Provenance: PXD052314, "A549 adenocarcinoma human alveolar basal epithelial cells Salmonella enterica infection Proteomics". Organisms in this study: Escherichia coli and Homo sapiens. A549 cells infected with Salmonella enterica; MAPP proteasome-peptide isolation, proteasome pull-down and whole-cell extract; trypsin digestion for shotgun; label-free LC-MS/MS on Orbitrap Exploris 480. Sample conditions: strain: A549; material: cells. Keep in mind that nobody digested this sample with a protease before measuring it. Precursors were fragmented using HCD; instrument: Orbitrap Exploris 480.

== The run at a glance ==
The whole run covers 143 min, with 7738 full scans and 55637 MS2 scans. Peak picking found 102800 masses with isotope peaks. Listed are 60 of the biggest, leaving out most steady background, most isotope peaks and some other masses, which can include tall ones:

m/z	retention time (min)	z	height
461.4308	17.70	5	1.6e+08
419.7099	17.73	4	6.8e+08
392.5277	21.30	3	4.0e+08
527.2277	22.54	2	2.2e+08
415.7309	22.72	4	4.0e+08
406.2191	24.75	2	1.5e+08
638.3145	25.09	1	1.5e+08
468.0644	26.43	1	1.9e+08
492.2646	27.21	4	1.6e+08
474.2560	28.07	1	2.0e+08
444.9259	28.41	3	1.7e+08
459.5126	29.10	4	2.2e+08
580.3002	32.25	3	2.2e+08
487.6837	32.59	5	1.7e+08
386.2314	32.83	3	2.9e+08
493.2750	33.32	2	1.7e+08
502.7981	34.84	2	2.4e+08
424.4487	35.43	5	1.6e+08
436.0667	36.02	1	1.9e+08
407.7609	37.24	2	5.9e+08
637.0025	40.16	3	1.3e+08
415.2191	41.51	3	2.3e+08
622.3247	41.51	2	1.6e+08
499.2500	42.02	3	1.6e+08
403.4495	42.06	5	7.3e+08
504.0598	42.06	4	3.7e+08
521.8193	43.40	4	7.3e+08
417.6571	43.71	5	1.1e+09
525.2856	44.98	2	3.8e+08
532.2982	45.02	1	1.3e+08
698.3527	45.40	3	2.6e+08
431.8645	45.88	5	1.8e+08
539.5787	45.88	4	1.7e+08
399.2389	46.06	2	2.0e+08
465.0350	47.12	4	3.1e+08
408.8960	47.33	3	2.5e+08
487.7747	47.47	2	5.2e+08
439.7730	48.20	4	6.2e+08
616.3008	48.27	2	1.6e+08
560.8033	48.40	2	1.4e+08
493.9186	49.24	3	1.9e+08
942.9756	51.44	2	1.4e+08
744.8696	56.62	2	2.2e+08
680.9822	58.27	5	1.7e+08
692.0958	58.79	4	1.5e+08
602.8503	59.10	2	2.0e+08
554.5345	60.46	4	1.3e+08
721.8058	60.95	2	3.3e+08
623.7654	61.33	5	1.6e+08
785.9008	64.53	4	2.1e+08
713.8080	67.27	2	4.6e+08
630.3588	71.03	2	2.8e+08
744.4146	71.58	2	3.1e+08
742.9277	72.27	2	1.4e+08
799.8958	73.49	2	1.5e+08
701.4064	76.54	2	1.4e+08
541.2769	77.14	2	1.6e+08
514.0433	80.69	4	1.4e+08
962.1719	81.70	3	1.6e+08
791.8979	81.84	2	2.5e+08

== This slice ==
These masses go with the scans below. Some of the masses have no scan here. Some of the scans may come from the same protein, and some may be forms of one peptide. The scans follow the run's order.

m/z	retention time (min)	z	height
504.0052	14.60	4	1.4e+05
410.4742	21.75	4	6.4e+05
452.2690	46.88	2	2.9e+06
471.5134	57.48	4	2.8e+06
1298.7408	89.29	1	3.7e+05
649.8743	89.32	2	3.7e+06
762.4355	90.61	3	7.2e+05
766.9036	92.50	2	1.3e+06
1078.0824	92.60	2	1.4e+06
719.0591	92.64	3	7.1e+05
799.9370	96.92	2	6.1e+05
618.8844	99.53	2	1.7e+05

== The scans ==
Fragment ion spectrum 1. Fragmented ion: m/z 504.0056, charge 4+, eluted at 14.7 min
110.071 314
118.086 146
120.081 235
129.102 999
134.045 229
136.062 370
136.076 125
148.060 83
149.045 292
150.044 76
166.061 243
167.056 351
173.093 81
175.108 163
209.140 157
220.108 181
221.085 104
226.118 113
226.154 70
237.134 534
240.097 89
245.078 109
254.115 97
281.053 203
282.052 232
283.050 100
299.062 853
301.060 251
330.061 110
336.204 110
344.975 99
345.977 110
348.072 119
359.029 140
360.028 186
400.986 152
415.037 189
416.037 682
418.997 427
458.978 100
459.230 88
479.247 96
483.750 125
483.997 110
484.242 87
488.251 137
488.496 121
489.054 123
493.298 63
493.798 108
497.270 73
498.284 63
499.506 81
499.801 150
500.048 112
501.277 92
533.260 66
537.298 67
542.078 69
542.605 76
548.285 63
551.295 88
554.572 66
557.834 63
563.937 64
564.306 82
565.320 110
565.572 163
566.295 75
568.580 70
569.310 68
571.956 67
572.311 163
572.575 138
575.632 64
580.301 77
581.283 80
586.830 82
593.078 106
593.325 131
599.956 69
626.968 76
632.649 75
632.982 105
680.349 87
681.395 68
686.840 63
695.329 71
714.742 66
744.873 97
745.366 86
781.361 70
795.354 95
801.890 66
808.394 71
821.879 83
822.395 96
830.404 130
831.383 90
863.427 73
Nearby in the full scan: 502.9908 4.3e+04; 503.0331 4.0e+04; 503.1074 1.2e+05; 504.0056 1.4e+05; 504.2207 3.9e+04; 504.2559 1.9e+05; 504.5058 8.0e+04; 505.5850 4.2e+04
Suggested sequence: VHVSQEDKRKTTGEENGV (probable, 90%)
Source protein: Dynamin-1-like protein (DNM1L, O00429)
Fragment assignments:
y1: 118.086
y2: 175.108
y13 3+: 488.251
b2: 237.134
b3: 336.204
b5: 551.295
b6: 680.349
b7: 795.354
b15 3+: 575.632
b17 3+: 632.649
y15-H2O 2+: 830.404
a2: 209.140
parent-H2O 4+: 499.506
imm. H: 110.071
b17 3+ M+1: 632.982

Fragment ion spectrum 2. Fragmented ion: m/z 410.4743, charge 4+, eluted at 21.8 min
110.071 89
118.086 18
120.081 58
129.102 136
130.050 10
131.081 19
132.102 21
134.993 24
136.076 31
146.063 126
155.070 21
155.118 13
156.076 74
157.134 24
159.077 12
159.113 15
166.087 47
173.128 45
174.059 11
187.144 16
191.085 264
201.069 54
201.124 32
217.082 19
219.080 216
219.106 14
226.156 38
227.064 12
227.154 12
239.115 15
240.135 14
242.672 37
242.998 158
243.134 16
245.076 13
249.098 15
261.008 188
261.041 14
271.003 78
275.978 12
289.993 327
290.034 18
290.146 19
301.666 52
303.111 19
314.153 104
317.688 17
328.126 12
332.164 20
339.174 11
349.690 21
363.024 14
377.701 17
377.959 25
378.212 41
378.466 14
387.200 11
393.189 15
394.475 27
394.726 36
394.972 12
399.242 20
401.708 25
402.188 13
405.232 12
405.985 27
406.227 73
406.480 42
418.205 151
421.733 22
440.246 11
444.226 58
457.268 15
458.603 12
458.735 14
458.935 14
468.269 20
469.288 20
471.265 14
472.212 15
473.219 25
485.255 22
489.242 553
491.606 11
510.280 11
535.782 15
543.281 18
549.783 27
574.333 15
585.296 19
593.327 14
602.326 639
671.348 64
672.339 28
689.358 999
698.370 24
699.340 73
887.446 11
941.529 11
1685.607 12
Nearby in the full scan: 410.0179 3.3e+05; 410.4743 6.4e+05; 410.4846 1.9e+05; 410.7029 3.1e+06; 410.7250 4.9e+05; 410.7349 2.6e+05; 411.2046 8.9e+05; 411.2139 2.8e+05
Suggested sequence: RKNIQDSVPKAVM(+15.99)H (probable, 90%)
Source protein: Dynamin-1-like protein (DNM1L, O00429)
Fragment assignments:
y1: 156.076
y2: 303.111
y3: 402.188
y4: 473.219
y6: 698.370
y6 2+: 349.690
b3: 399.242
b6 2+: 378.212
b7 2+: 421.733
b8: 941.529
b8 2+: 471.265
y2-CH4SO: 239.115
y6-CH4SO 2+: 317.688
parent-CH4SO 4+: 394.475
parent-NH3 4+: 406.227
imm. H: 110.071
parent-CH4SO 4+ M+1: 394.726
parent-NH3 4+ M+1: 406.480

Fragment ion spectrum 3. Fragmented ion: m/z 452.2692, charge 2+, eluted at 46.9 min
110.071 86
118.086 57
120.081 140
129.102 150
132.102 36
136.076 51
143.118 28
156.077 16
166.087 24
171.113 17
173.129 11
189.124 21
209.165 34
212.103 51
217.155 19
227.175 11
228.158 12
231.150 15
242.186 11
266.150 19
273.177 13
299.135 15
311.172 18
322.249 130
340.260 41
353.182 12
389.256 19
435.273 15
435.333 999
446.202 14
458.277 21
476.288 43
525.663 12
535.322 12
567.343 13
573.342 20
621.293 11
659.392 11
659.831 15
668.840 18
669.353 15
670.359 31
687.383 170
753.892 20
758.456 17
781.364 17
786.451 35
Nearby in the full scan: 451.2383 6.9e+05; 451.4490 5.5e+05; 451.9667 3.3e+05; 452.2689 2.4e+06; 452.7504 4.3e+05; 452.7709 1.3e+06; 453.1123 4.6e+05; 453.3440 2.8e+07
Suggested sequence: KIFSPNVV (confident, 99%)
Source protein: Dynamin-1-like protein (DNM1L, O00429)
Fragment assignments:
y1: 118.086
y2: 217.155
b2: 242.186
b3: 389.256
b4: 476.288
b5: 573.342
b6: 687.383
b7: 786.451
b4-H2O: 458.277
b6-NH3: 670.359
a6: 659.392
a7: 758.456
int SPN: 299.135
int PNV: 311.172
int FSPN: 446.202
imm. F: 120.081

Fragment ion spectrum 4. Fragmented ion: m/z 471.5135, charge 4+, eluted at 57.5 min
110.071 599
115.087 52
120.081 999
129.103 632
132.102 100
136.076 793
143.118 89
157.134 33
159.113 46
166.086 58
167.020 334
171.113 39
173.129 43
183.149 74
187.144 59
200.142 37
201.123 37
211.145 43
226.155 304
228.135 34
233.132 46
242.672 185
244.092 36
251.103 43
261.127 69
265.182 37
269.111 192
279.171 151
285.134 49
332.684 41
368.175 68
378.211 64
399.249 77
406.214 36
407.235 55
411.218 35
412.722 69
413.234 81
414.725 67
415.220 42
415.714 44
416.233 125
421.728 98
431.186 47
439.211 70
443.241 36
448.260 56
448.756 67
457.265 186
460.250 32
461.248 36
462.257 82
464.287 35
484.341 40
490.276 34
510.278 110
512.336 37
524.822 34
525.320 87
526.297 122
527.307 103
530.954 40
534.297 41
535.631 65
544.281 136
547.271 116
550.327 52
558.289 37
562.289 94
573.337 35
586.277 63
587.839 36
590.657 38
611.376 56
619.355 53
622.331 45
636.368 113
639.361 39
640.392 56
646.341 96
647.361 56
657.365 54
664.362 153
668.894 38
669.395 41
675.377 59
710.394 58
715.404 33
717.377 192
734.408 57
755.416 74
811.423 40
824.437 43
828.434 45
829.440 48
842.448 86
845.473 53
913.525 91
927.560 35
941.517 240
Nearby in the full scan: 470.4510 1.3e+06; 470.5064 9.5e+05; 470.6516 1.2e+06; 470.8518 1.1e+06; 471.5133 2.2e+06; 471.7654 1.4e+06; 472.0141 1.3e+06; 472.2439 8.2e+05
Against scan 2, the neutral mass is about 244.16 Da heavier. Recurring here: scan 2's b3, b6 2+, b7 2+ and b8. Moved by the same mass: scan 2's y2 to 547.271 (y4 here), y3 to 646.341 (y5 here), y4 to 717.377 (y6 here).
Suggested sequence: RKNIQDSVPKAVMHFL (confident, 99%)
Source protein: Dynamin-1-like protein (DNM1L, O00429)
Fragment assignments:
y1: 132.102
y2: 279.171
y3: 416.233
y4: 547.271
y5: 646.341
y6: 717.377
y7: 845.473
y11 2+: 622.331
y11 3+: 415.220
b3: 399.249
b4: 512.336
b5: 640.392
b6: 755.416
b6 2+: 378.211
b7: 842.448
b7 2+: 421.728
b8: 941.517
b11 2+: 619.355
b11 3+: 413.234
b12 2+: 668.894
b13 2+: 734.408
b14 3+: 535.631
y7-NH3 2+: 414.725
b7-H2O: 824.437
b7-H2O 2+: 412.722
b8-H2O 2+: 462.257
a8: 913.525
int VMH: 368.175
int AVMH: 439.211
int PKAVMH: 664.362
imm. H: 110.071
imm. F: 120.081
b12 2+ M+1: 669.395

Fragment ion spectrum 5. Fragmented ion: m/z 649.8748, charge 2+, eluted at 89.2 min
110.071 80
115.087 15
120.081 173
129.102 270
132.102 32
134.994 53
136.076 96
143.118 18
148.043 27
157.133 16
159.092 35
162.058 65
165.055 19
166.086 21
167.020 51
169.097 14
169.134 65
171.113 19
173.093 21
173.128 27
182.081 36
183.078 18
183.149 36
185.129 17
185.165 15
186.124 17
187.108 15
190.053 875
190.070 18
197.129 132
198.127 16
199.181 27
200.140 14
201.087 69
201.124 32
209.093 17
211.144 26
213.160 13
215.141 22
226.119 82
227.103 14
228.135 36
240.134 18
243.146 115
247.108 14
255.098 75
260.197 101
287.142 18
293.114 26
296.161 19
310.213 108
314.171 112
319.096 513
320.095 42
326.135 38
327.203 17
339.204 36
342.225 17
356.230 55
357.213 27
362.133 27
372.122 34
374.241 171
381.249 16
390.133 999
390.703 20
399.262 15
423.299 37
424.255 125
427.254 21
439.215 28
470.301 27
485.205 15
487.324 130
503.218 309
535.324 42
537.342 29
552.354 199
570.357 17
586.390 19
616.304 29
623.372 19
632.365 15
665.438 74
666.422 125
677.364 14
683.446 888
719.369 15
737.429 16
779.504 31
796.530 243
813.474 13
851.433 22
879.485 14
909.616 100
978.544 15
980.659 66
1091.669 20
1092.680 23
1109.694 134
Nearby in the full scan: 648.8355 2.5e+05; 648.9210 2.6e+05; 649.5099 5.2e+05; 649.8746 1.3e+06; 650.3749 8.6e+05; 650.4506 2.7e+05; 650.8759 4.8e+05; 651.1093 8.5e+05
Suggested sequence: (+42.01)-M(+15.99)EALIPVINKL (confident, 99%)
Source protein: Dynamin-1-like protein (DNM1L, O00429)
Fragment assignments:
y1: 132.102
y2: 260.197
y3: 374.241
y4: 487.324
y5: 586.390
y6: 683.446
y6 2+: 342.225
y7: 796.530
y8: 909.616
y9: 980.659
y10: 1109.694
b1: 190.053
b2: 319.096
b3: 390.133
b4: 503.218
b5: 616.304
y3-H2O: 356.230
y3-NH3: 357.213
y4-NH3: 470.301
y6-NH3: 666.422
y7-NH3: 779.504
b2-CH4SO: 255.098
b3-CH4SO: 326.135
b3-H2O: 372.122
b4-H2O: 485.205
a1: 162.058
int AL-CO: 157.133
int PV-CO: 169.134
int EA-CO: 173.093
int EA-H2O: 183.078
int IP-CO: 183.149
int AL: 185.129
int VI-CO: 185.165
int PV: 197.129
int IN-CO: 200.140
int EA: 201.087
int IP: 211.144
int VI: 213.160
int IN: 228.135
int NK: 243.146
int EAL-H2O: 296.161
int IPV: 310.213
int EAL: 314.171
int VIN: 327.203
int LIPV: 423.299
int PVIN: 424.255
int EALI: 427.254
int PVINK: 552.354

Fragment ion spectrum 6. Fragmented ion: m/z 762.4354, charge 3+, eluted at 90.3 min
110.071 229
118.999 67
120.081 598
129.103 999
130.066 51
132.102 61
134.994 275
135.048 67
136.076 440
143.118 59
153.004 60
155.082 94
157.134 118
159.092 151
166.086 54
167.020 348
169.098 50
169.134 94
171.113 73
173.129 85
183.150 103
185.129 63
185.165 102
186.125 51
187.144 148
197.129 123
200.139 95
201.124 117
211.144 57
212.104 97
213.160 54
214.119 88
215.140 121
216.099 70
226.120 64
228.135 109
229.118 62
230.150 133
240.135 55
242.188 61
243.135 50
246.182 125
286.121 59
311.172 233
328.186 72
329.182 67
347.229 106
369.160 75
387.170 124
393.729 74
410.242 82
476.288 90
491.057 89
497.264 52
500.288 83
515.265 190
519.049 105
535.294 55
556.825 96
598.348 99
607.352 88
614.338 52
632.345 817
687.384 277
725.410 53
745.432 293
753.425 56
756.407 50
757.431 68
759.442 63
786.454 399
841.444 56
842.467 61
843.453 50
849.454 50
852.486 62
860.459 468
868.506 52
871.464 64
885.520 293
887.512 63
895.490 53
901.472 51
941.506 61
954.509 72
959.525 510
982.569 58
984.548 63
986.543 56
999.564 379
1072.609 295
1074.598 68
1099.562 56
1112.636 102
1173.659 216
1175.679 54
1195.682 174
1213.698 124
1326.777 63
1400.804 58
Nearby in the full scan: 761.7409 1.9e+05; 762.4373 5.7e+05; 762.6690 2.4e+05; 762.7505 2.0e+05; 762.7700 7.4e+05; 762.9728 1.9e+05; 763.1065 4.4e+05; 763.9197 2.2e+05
Against scan 3, the neutral mass is about 1381.76 Da heavier. Shared peaks include that scan's b2, b4, b6 and b7.
Suggested sequence: KIFSPNVVNLTLVDLPGMTKV (confident, 99%)
Source protein: Dynamin-1-like protein (DNM1L, O00429)
Fragment assignments:
y2: 246.182
y3: 347.229
y5: 535.294
y6: 632.345
y7: 745.432
y8: 860.459
y9: 959.525
y10: 1072.609
y11: 1173.659
b2: 242.188
b4: 476.288
b6: 687.384
b7: 786.454
b7 2+: 393.729
b8: 885.520
b9: 999.564
b9 2+: 500.288
b10: 1112.636
b10 2+: 556.825
b11: 1213.698
b11 2+: 607.352
b12: 1326.777
y6-H2O: 614.338
y9-H2O: 941.506
b3-H2O 2+: 186.125
b8-NH3: 868.506
b11-H2O: 1195.682
b11-H2O 2+: 598.348
int PG: 155.082
int LP-CO: 183.150
int LV-CO: 185.165
int LT-CO: 187.144
int LT-H2O: 197.129
int NL-CO: 200.139
int DL-CO: 201.124
int LP: 211.144
int PN: 212.104
int LV: 213.160
int NV: 214.119
int LT: 215.140
int NL: 228.135
int DL: 229.118
int TK: 230.150
int PGM: 286.121
int PNV: 311.172
int LVD: 328.186
int NLT: 329.182
int PGMT: 387.170
int PNVV: 410.242
int PGMTK: 515.265
imm. F: 120.081

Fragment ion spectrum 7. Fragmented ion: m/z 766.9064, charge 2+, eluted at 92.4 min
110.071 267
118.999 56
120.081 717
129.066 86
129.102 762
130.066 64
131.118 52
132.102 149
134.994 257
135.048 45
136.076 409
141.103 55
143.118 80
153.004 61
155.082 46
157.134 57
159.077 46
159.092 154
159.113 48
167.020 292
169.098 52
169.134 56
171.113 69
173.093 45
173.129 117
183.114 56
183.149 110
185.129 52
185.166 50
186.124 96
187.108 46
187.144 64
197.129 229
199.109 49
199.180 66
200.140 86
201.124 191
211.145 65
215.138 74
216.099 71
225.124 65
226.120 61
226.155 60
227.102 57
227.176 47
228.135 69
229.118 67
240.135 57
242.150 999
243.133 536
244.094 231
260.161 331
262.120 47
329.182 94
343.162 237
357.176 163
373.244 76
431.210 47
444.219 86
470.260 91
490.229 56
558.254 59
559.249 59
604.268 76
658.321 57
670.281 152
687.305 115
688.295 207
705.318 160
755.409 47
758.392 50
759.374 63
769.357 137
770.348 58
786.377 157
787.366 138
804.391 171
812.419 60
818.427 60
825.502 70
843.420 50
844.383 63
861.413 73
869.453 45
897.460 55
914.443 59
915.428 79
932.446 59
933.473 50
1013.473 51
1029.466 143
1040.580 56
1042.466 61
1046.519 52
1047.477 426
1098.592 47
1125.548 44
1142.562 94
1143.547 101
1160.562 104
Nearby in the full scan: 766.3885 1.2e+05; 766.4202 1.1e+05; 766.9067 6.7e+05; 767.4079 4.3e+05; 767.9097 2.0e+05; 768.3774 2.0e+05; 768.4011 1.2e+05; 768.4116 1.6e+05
Suggested sequence: QDVFNTVGADIIQL (probable, 90%)
Source protein: Dynamin-1-like protein (DNM1L, O00429)
Fragment assignments:
y1: 132.102
y2: 260.161
y3: 373.244
b2: 244.094
b3: 343.162
b4: 490.229
b6: 705.318
b7: 804.391
b8: 861.413
b9: 932.446
b10: 1047.477
b11: 1160.562
y2-H2O: 242.150
y2-NH3: 243.133
b6-H2O: 687.305
b6-NH3: 688.295
b7-H2O: 786.377
b7-NH3: 787.366
b8-NH3: 844.383
b9-H2O: 914.443
b9-NH3: 915.428
b10-H2O: 1029.466
a2: 216.099
parent-NH3 2+: 758.392
int VGA: 228.135
int TVGA: 329.182
int GADI: 357.176
int DIIQ: 470.260
imm. F: 120.081

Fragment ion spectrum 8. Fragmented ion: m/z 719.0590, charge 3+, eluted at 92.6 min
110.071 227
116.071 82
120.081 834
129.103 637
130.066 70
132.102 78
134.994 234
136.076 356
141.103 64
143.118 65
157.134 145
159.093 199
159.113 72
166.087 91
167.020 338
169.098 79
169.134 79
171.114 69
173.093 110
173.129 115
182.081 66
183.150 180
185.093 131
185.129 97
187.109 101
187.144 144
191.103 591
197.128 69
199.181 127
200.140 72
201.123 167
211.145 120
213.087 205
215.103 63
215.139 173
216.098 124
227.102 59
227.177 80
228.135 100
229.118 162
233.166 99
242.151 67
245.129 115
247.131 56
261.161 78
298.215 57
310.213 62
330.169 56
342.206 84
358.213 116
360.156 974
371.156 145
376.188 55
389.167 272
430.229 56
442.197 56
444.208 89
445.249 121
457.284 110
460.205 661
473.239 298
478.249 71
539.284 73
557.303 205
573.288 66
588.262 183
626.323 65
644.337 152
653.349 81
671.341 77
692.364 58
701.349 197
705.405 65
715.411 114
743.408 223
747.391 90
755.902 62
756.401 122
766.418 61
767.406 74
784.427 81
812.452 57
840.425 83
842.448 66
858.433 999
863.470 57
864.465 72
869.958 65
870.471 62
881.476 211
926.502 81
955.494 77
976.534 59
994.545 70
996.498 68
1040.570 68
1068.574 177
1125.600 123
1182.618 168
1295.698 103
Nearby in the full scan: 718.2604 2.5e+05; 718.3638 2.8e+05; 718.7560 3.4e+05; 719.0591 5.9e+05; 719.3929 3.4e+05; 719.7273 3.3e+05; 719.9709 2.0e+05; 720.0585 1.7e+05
Suggested sequence: GRTLESVDPLGGLNTIDILTA (confident, 99%)
Source protein: Dynamin-1-like protein (DNM1L, O00429)
Fragment assignments:
y2: 191.103
b5: 557.303
b6: 644.337
b7: 743.408
b8: 858.433
b9: 955.494
b9 2+: 478.249
b10: 1068.574
b11: 1125.600
b12: 1182.618
b13: 1295.698
b15 2+: 755.902
b16 2+: 812.452
b17 2+: 869.958
b18 2+: 926.502
y2-H2O: 173.093
y20-H2O 2+: 1040.570
b6-H2O: 626.323
b8-H2O: 840.425
b15-NH3 2+: 747.391
a7: 715.411
int LGG: 228.135
int LES: 330.169
int IDI: 342.206
int NTID: 444.208

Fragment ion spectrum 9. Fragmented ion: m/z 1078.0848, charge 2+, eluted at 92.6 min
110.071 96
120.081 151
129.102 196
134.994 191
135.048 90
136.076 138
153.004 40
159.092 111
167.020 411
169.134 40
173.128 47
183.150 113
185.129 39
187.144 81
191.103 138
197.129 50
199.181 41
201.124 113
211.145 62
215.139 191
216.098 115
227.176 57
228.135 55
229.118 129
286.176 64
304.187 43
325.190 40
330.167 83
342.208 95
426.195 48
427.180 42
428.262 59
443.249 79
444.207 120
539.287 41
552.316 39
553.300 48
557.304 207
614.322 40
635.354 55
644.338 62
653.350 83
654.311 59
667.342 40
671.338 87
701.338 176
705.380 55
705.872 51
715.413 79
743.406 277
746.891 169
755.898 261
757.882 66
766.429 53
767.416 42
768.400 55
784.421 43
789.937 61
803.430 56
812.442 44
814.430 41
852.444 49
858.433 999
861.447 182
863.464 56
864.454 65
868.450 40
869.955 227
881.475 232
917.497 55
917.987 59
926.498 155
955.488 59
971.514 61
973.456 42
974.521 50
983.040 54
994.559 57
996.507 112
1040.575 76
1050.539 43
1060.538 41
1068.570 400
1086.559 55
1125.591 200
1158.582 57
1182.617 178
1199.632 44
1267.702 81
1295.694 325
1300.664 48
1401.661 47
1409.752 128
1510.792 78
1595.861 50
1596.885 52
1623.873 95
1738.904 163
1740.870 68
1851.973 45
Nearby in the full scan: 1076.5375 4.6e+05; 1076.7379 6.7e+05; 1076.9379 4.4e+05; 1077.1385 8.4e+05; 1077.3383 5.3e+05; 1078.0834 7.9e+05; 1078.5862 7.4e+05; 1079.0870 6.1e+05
The same neutral mass as scan 8, in a different charge state and at about the same time. Recurring here: that scan's b11, b12, b13, b15 2+, b16 2+, b17 2+, b18 2+ and y2.
Suggested sequence: GRTLESVDPLGGLNTIDILTA (confident, 99%)
Source protein: Dynamin-1-like protein (DNM1L, O00429)
Fragment assignments:
y2: 191.103
y3: 304.187
b4: 428.262
b5: 557.304
b6: 644.338
b7: 743.406
b8: 858.433
b9: 955.488
b10: 1068.570
b11: 1125.591
b12: 1182.617
b13: 1295.694
b14: 1409.752
b14 2+: 705.380
b15: 1510.792
b15 2+: 755.898
b16: 1623.873
b16 2+: 812.442
b17: 1738.904
b17 2+: 869.955
b18: 1851.973
b18 2+: 926.498
b19 2+: 983.040
y3-H2O: 286.176
y20-H2O 2+: 1040.575
b15-H2O 2+: 746.891
b16-H2O 2+: 803.430
b17-NH3 2+: 861.447
b18-H2O 2+: 917.497
b18-NH3 2+: 917.987
b19-NH3 2+: 974.521
a7: 715.413
a13: 1267.702
int PL-CO: 183.150
int TL-CO: 187.144
int TL-H2O: 197.129
int IL-CO: 199.181
int ID-CO: 201.124
int PL: 211.145
int TL: 215.139
int NT: 216.098
int IL: 227.176
int LN: 228.135
int ID: 229.118
int PLGG: 325.190
int LES: 330.167
int TIDI: 443.249
int NTID: 444.207
int PLGGLN: 552.316

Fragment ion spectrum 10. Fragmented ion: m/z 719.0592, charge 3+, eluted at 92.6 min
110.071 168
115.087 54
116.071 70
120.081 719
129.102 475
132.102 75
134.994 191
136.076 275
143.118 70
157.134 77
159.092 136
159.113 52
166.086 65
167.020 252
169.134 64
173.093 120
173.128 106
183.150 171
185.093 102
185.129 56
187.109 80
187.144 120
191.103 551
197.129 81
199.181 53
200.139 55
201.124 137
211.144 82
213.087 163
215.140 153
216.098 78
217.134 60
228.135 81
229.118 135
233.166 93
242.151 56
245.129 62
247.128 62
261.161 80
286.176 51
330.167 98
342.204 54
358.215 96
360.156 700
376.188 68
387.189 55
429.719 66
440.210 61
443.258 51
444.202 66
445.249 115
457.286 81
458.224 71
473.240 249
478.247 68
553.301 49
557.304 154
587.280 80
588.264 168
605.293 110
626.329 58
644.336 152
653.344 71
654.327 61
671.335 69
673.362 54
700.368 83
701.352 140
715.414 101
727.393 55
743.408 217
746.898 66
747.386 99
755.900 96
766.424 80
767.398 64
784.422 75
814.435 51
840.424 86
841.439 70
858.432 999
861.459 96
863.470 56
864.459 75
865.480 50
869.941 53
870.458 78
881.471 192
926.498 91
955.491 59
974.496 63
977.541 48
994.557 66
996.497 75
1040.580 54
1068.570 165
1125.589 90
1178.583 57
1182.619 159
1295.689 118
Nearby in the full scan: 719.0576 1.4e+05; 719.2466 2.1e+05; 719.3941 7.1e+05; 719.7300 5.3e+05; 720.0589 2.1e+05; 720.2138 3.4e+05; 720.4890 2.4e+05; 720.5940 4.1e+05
The same precursor as scan 8 and at about the same time. Shared peaks include that scan's b10, b11, b12, b13, b15 2+, b17 2+, b18 2+ and y2.
Suggested sequence: GRTLESVDPLGGLNTIDILTA (confident, 99%)
Source protein: Dynamin-1-like protein (DNM1L, O00429)
Fragment assignments:
y2: 191.103
b5: 557.304
b6: 644.336
b7: 743.408
b8: 858.432
b8 2+: 429.719
b9: 955.491
b9 2+: 478.247
b10: 1068.570
b11: 1125.589
b12: 1182.619
b13: 1295.689
b15 2+: 755.900
b17 2+: 869.941
b18 2+: 926.498
y2-H2O: 173.093
y3-H2O: 286.176
y20-H2O 2+: 1040.580
b6-H2O: 626.329
b8-H2O: 840.424
b15-H2O 2+: 746.898
b15-NH3 2+: 747.386
a7: 715.414
int LGG: 228.135
int LES: 330.167
int IDI: 342.204

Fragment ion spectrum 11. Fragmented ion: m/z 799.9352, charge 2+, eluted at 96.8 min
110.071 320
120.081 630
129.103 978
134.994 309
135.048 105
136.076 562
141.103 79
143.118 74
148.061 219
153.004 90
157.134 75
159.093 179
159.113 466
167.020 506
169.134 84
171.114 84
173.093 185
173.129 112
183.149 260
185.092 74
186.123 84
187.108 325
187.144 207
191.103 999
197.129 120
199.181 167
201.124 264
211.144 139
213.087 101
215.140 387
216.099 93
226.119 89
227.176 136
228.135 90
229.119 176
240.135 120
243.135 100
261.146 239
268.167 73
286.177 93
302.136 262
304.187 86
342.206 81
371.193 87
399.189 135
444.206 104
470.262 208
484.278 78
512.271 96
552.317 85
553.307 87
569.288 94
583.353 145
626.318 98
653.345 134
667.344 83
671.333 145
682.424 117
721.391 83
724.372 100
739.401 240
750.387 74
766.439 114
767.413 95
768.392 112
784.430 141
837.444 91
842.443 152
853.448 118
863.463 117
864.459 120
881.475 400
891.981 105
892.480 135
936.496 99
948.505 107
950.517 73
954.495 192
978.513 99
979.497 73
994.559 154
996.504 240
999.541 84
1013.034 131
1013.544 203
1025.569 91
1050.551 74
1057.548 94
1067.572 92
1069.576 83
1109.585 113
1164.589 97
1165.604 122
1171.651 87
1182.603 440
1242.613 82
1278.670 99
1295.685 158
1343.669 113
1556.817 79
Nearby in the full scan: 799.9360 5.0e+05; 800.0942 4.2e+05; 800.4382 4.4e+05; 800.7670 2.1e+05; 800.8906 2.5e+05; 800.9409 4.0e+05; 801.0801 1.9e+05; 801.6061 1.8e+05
Against scan 9, the neutral mass is about 556.30 Da lighter. Recurring here: scan 9's y2 and y3. Shifted by that mass: that scan's b7 to 187.108 (b2 here), b8 to 302.136 (b3 here), b9 to 399.189 (b4 here), b10 to 512.271 (b5 here), b11 to 569.288 (b6 here).
Suggested sequence: SVDPLGGLNTIDILTA (confident, 99%)
Source protein: Dynamin-1-like protein (DNM1L, O00429)
Fragment assignments:
y2: 191.103
y3: 304.187
b2: 187.108
b3: 302.136
b4: 399.189
b5: 512.271
b6: 569.288
b7: 626.318
b8: 739.401
b9: 853.448
b10: 954.495
b11: 1067.572
b12: 1182.603
b13: 1295.685
y2-H2O: 173.093
y3-H2O: 286.177
y10-NH3: 1013.544
b8-H2O: 721.391
b11-NH3: 1050.551
b12-H2O: 1164.589
b13-NH3: 1278.670
a2: 159.113
a4: 371.193
a5: 484.278
int LGG: 228.135
int PLG: 268.167
int IDI: 342.206
int PLGGLN: 552.317

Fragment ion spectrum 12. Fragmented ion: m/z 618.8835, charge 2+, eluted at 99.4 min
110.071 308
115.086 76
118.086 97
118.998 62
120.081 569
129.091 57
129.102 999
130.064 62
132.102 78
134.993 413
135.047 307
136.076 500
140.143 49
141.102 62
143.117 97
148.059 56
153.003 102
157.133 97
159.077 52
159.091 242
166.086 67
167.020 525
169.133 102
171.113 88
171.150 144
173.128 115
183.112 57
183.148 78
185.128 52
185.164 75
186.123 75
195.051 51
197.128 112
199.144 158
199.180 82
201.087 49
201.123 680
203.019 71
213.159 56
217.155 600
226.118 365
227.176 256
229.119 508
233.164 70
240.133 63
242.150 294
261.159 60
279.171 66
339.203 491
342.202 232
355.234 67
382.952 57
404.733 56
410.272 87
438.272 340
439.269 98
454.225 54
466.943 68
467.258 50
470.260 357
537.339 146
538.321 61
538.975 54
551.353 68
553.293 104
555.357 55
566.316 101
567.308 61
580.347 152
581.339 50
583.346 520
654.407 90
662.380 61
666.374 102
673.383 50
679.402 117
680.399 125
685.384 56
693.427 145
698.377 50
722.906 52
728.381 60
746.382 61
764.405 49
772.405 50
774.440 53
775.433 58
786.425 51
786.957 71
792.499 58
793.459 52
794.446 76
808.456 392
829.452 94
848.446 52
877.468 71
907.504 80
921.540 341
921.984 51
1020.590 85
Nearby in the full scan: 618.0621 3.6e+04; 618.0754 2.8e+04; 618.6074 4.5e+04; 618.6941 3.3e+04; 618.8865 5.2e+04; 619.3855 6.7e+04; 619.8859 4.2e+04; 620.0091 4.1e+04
Suggested sequence: DIIQLPQIVVV (confident, 99%)
Source protein: Dynamin-1-like protein (DNM1L, O00429)
Fragment assignments:
y1: 118.086
y2: 217.155
b2: 229.119
b3: 342.202
b4: 470.260
b5: 583.346
b6: 680.399
b7: 808.456
b8: 921.540
y2-H2O: 199.144
b5-NH3: 566.316
b6-H2O: 662.380
a2: 201.123
int QLP: 339.203
int IIQ: 355.234
int PQIV: 438.272
int QLPQ: 467.258
int PQIVV: 537.339

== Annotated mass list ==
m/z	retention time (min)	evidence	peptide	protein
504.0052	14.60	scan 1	VHVSQEDKRKTTGEENGV	DNM1L
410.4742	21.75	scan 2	RKNIQDSVPKAVM(+15.99)H	DNM1L
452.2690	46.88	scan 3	KIFSPNVV	DNM1L
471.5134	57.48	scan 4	RKNIQDSVPKAVMHFL	DNM1L
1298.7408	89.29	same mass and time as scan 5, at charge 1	(+42.01)-M(+15.99)EALIPVINKL	DNM1L
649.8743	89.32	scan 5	(+42.01)-M(+15.99)EALIPVINKL	DNM1L
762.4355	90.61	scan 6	KIFSPNVVNLTLVDLPGMTKV	DNM1L
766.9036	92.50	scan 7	QDVFNTVGADIIQL	DNM1L
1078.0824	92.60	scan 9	GRTLESVDPLGGLNTIDILTA	DNM1L
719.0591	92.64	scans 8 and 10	GRTLESVDPLGGLNTIDILTA	DNM1L
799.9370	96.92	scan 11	SVDPLGGLNTIDILTA	DNM1L
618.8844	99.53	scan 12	DIIQLPQIVVV	DNM1L

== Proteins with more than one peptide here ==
- Scans 1, 2, 3, 4, 5, 6, 7, 8, 9, 10, 11 and 12: 10 peptides of Dynamin-1-like protein (DNM1L, O00429). These scans cover residues 1-31, 68-85, 133-153, 375-395 and 659-674 of its 736 residues.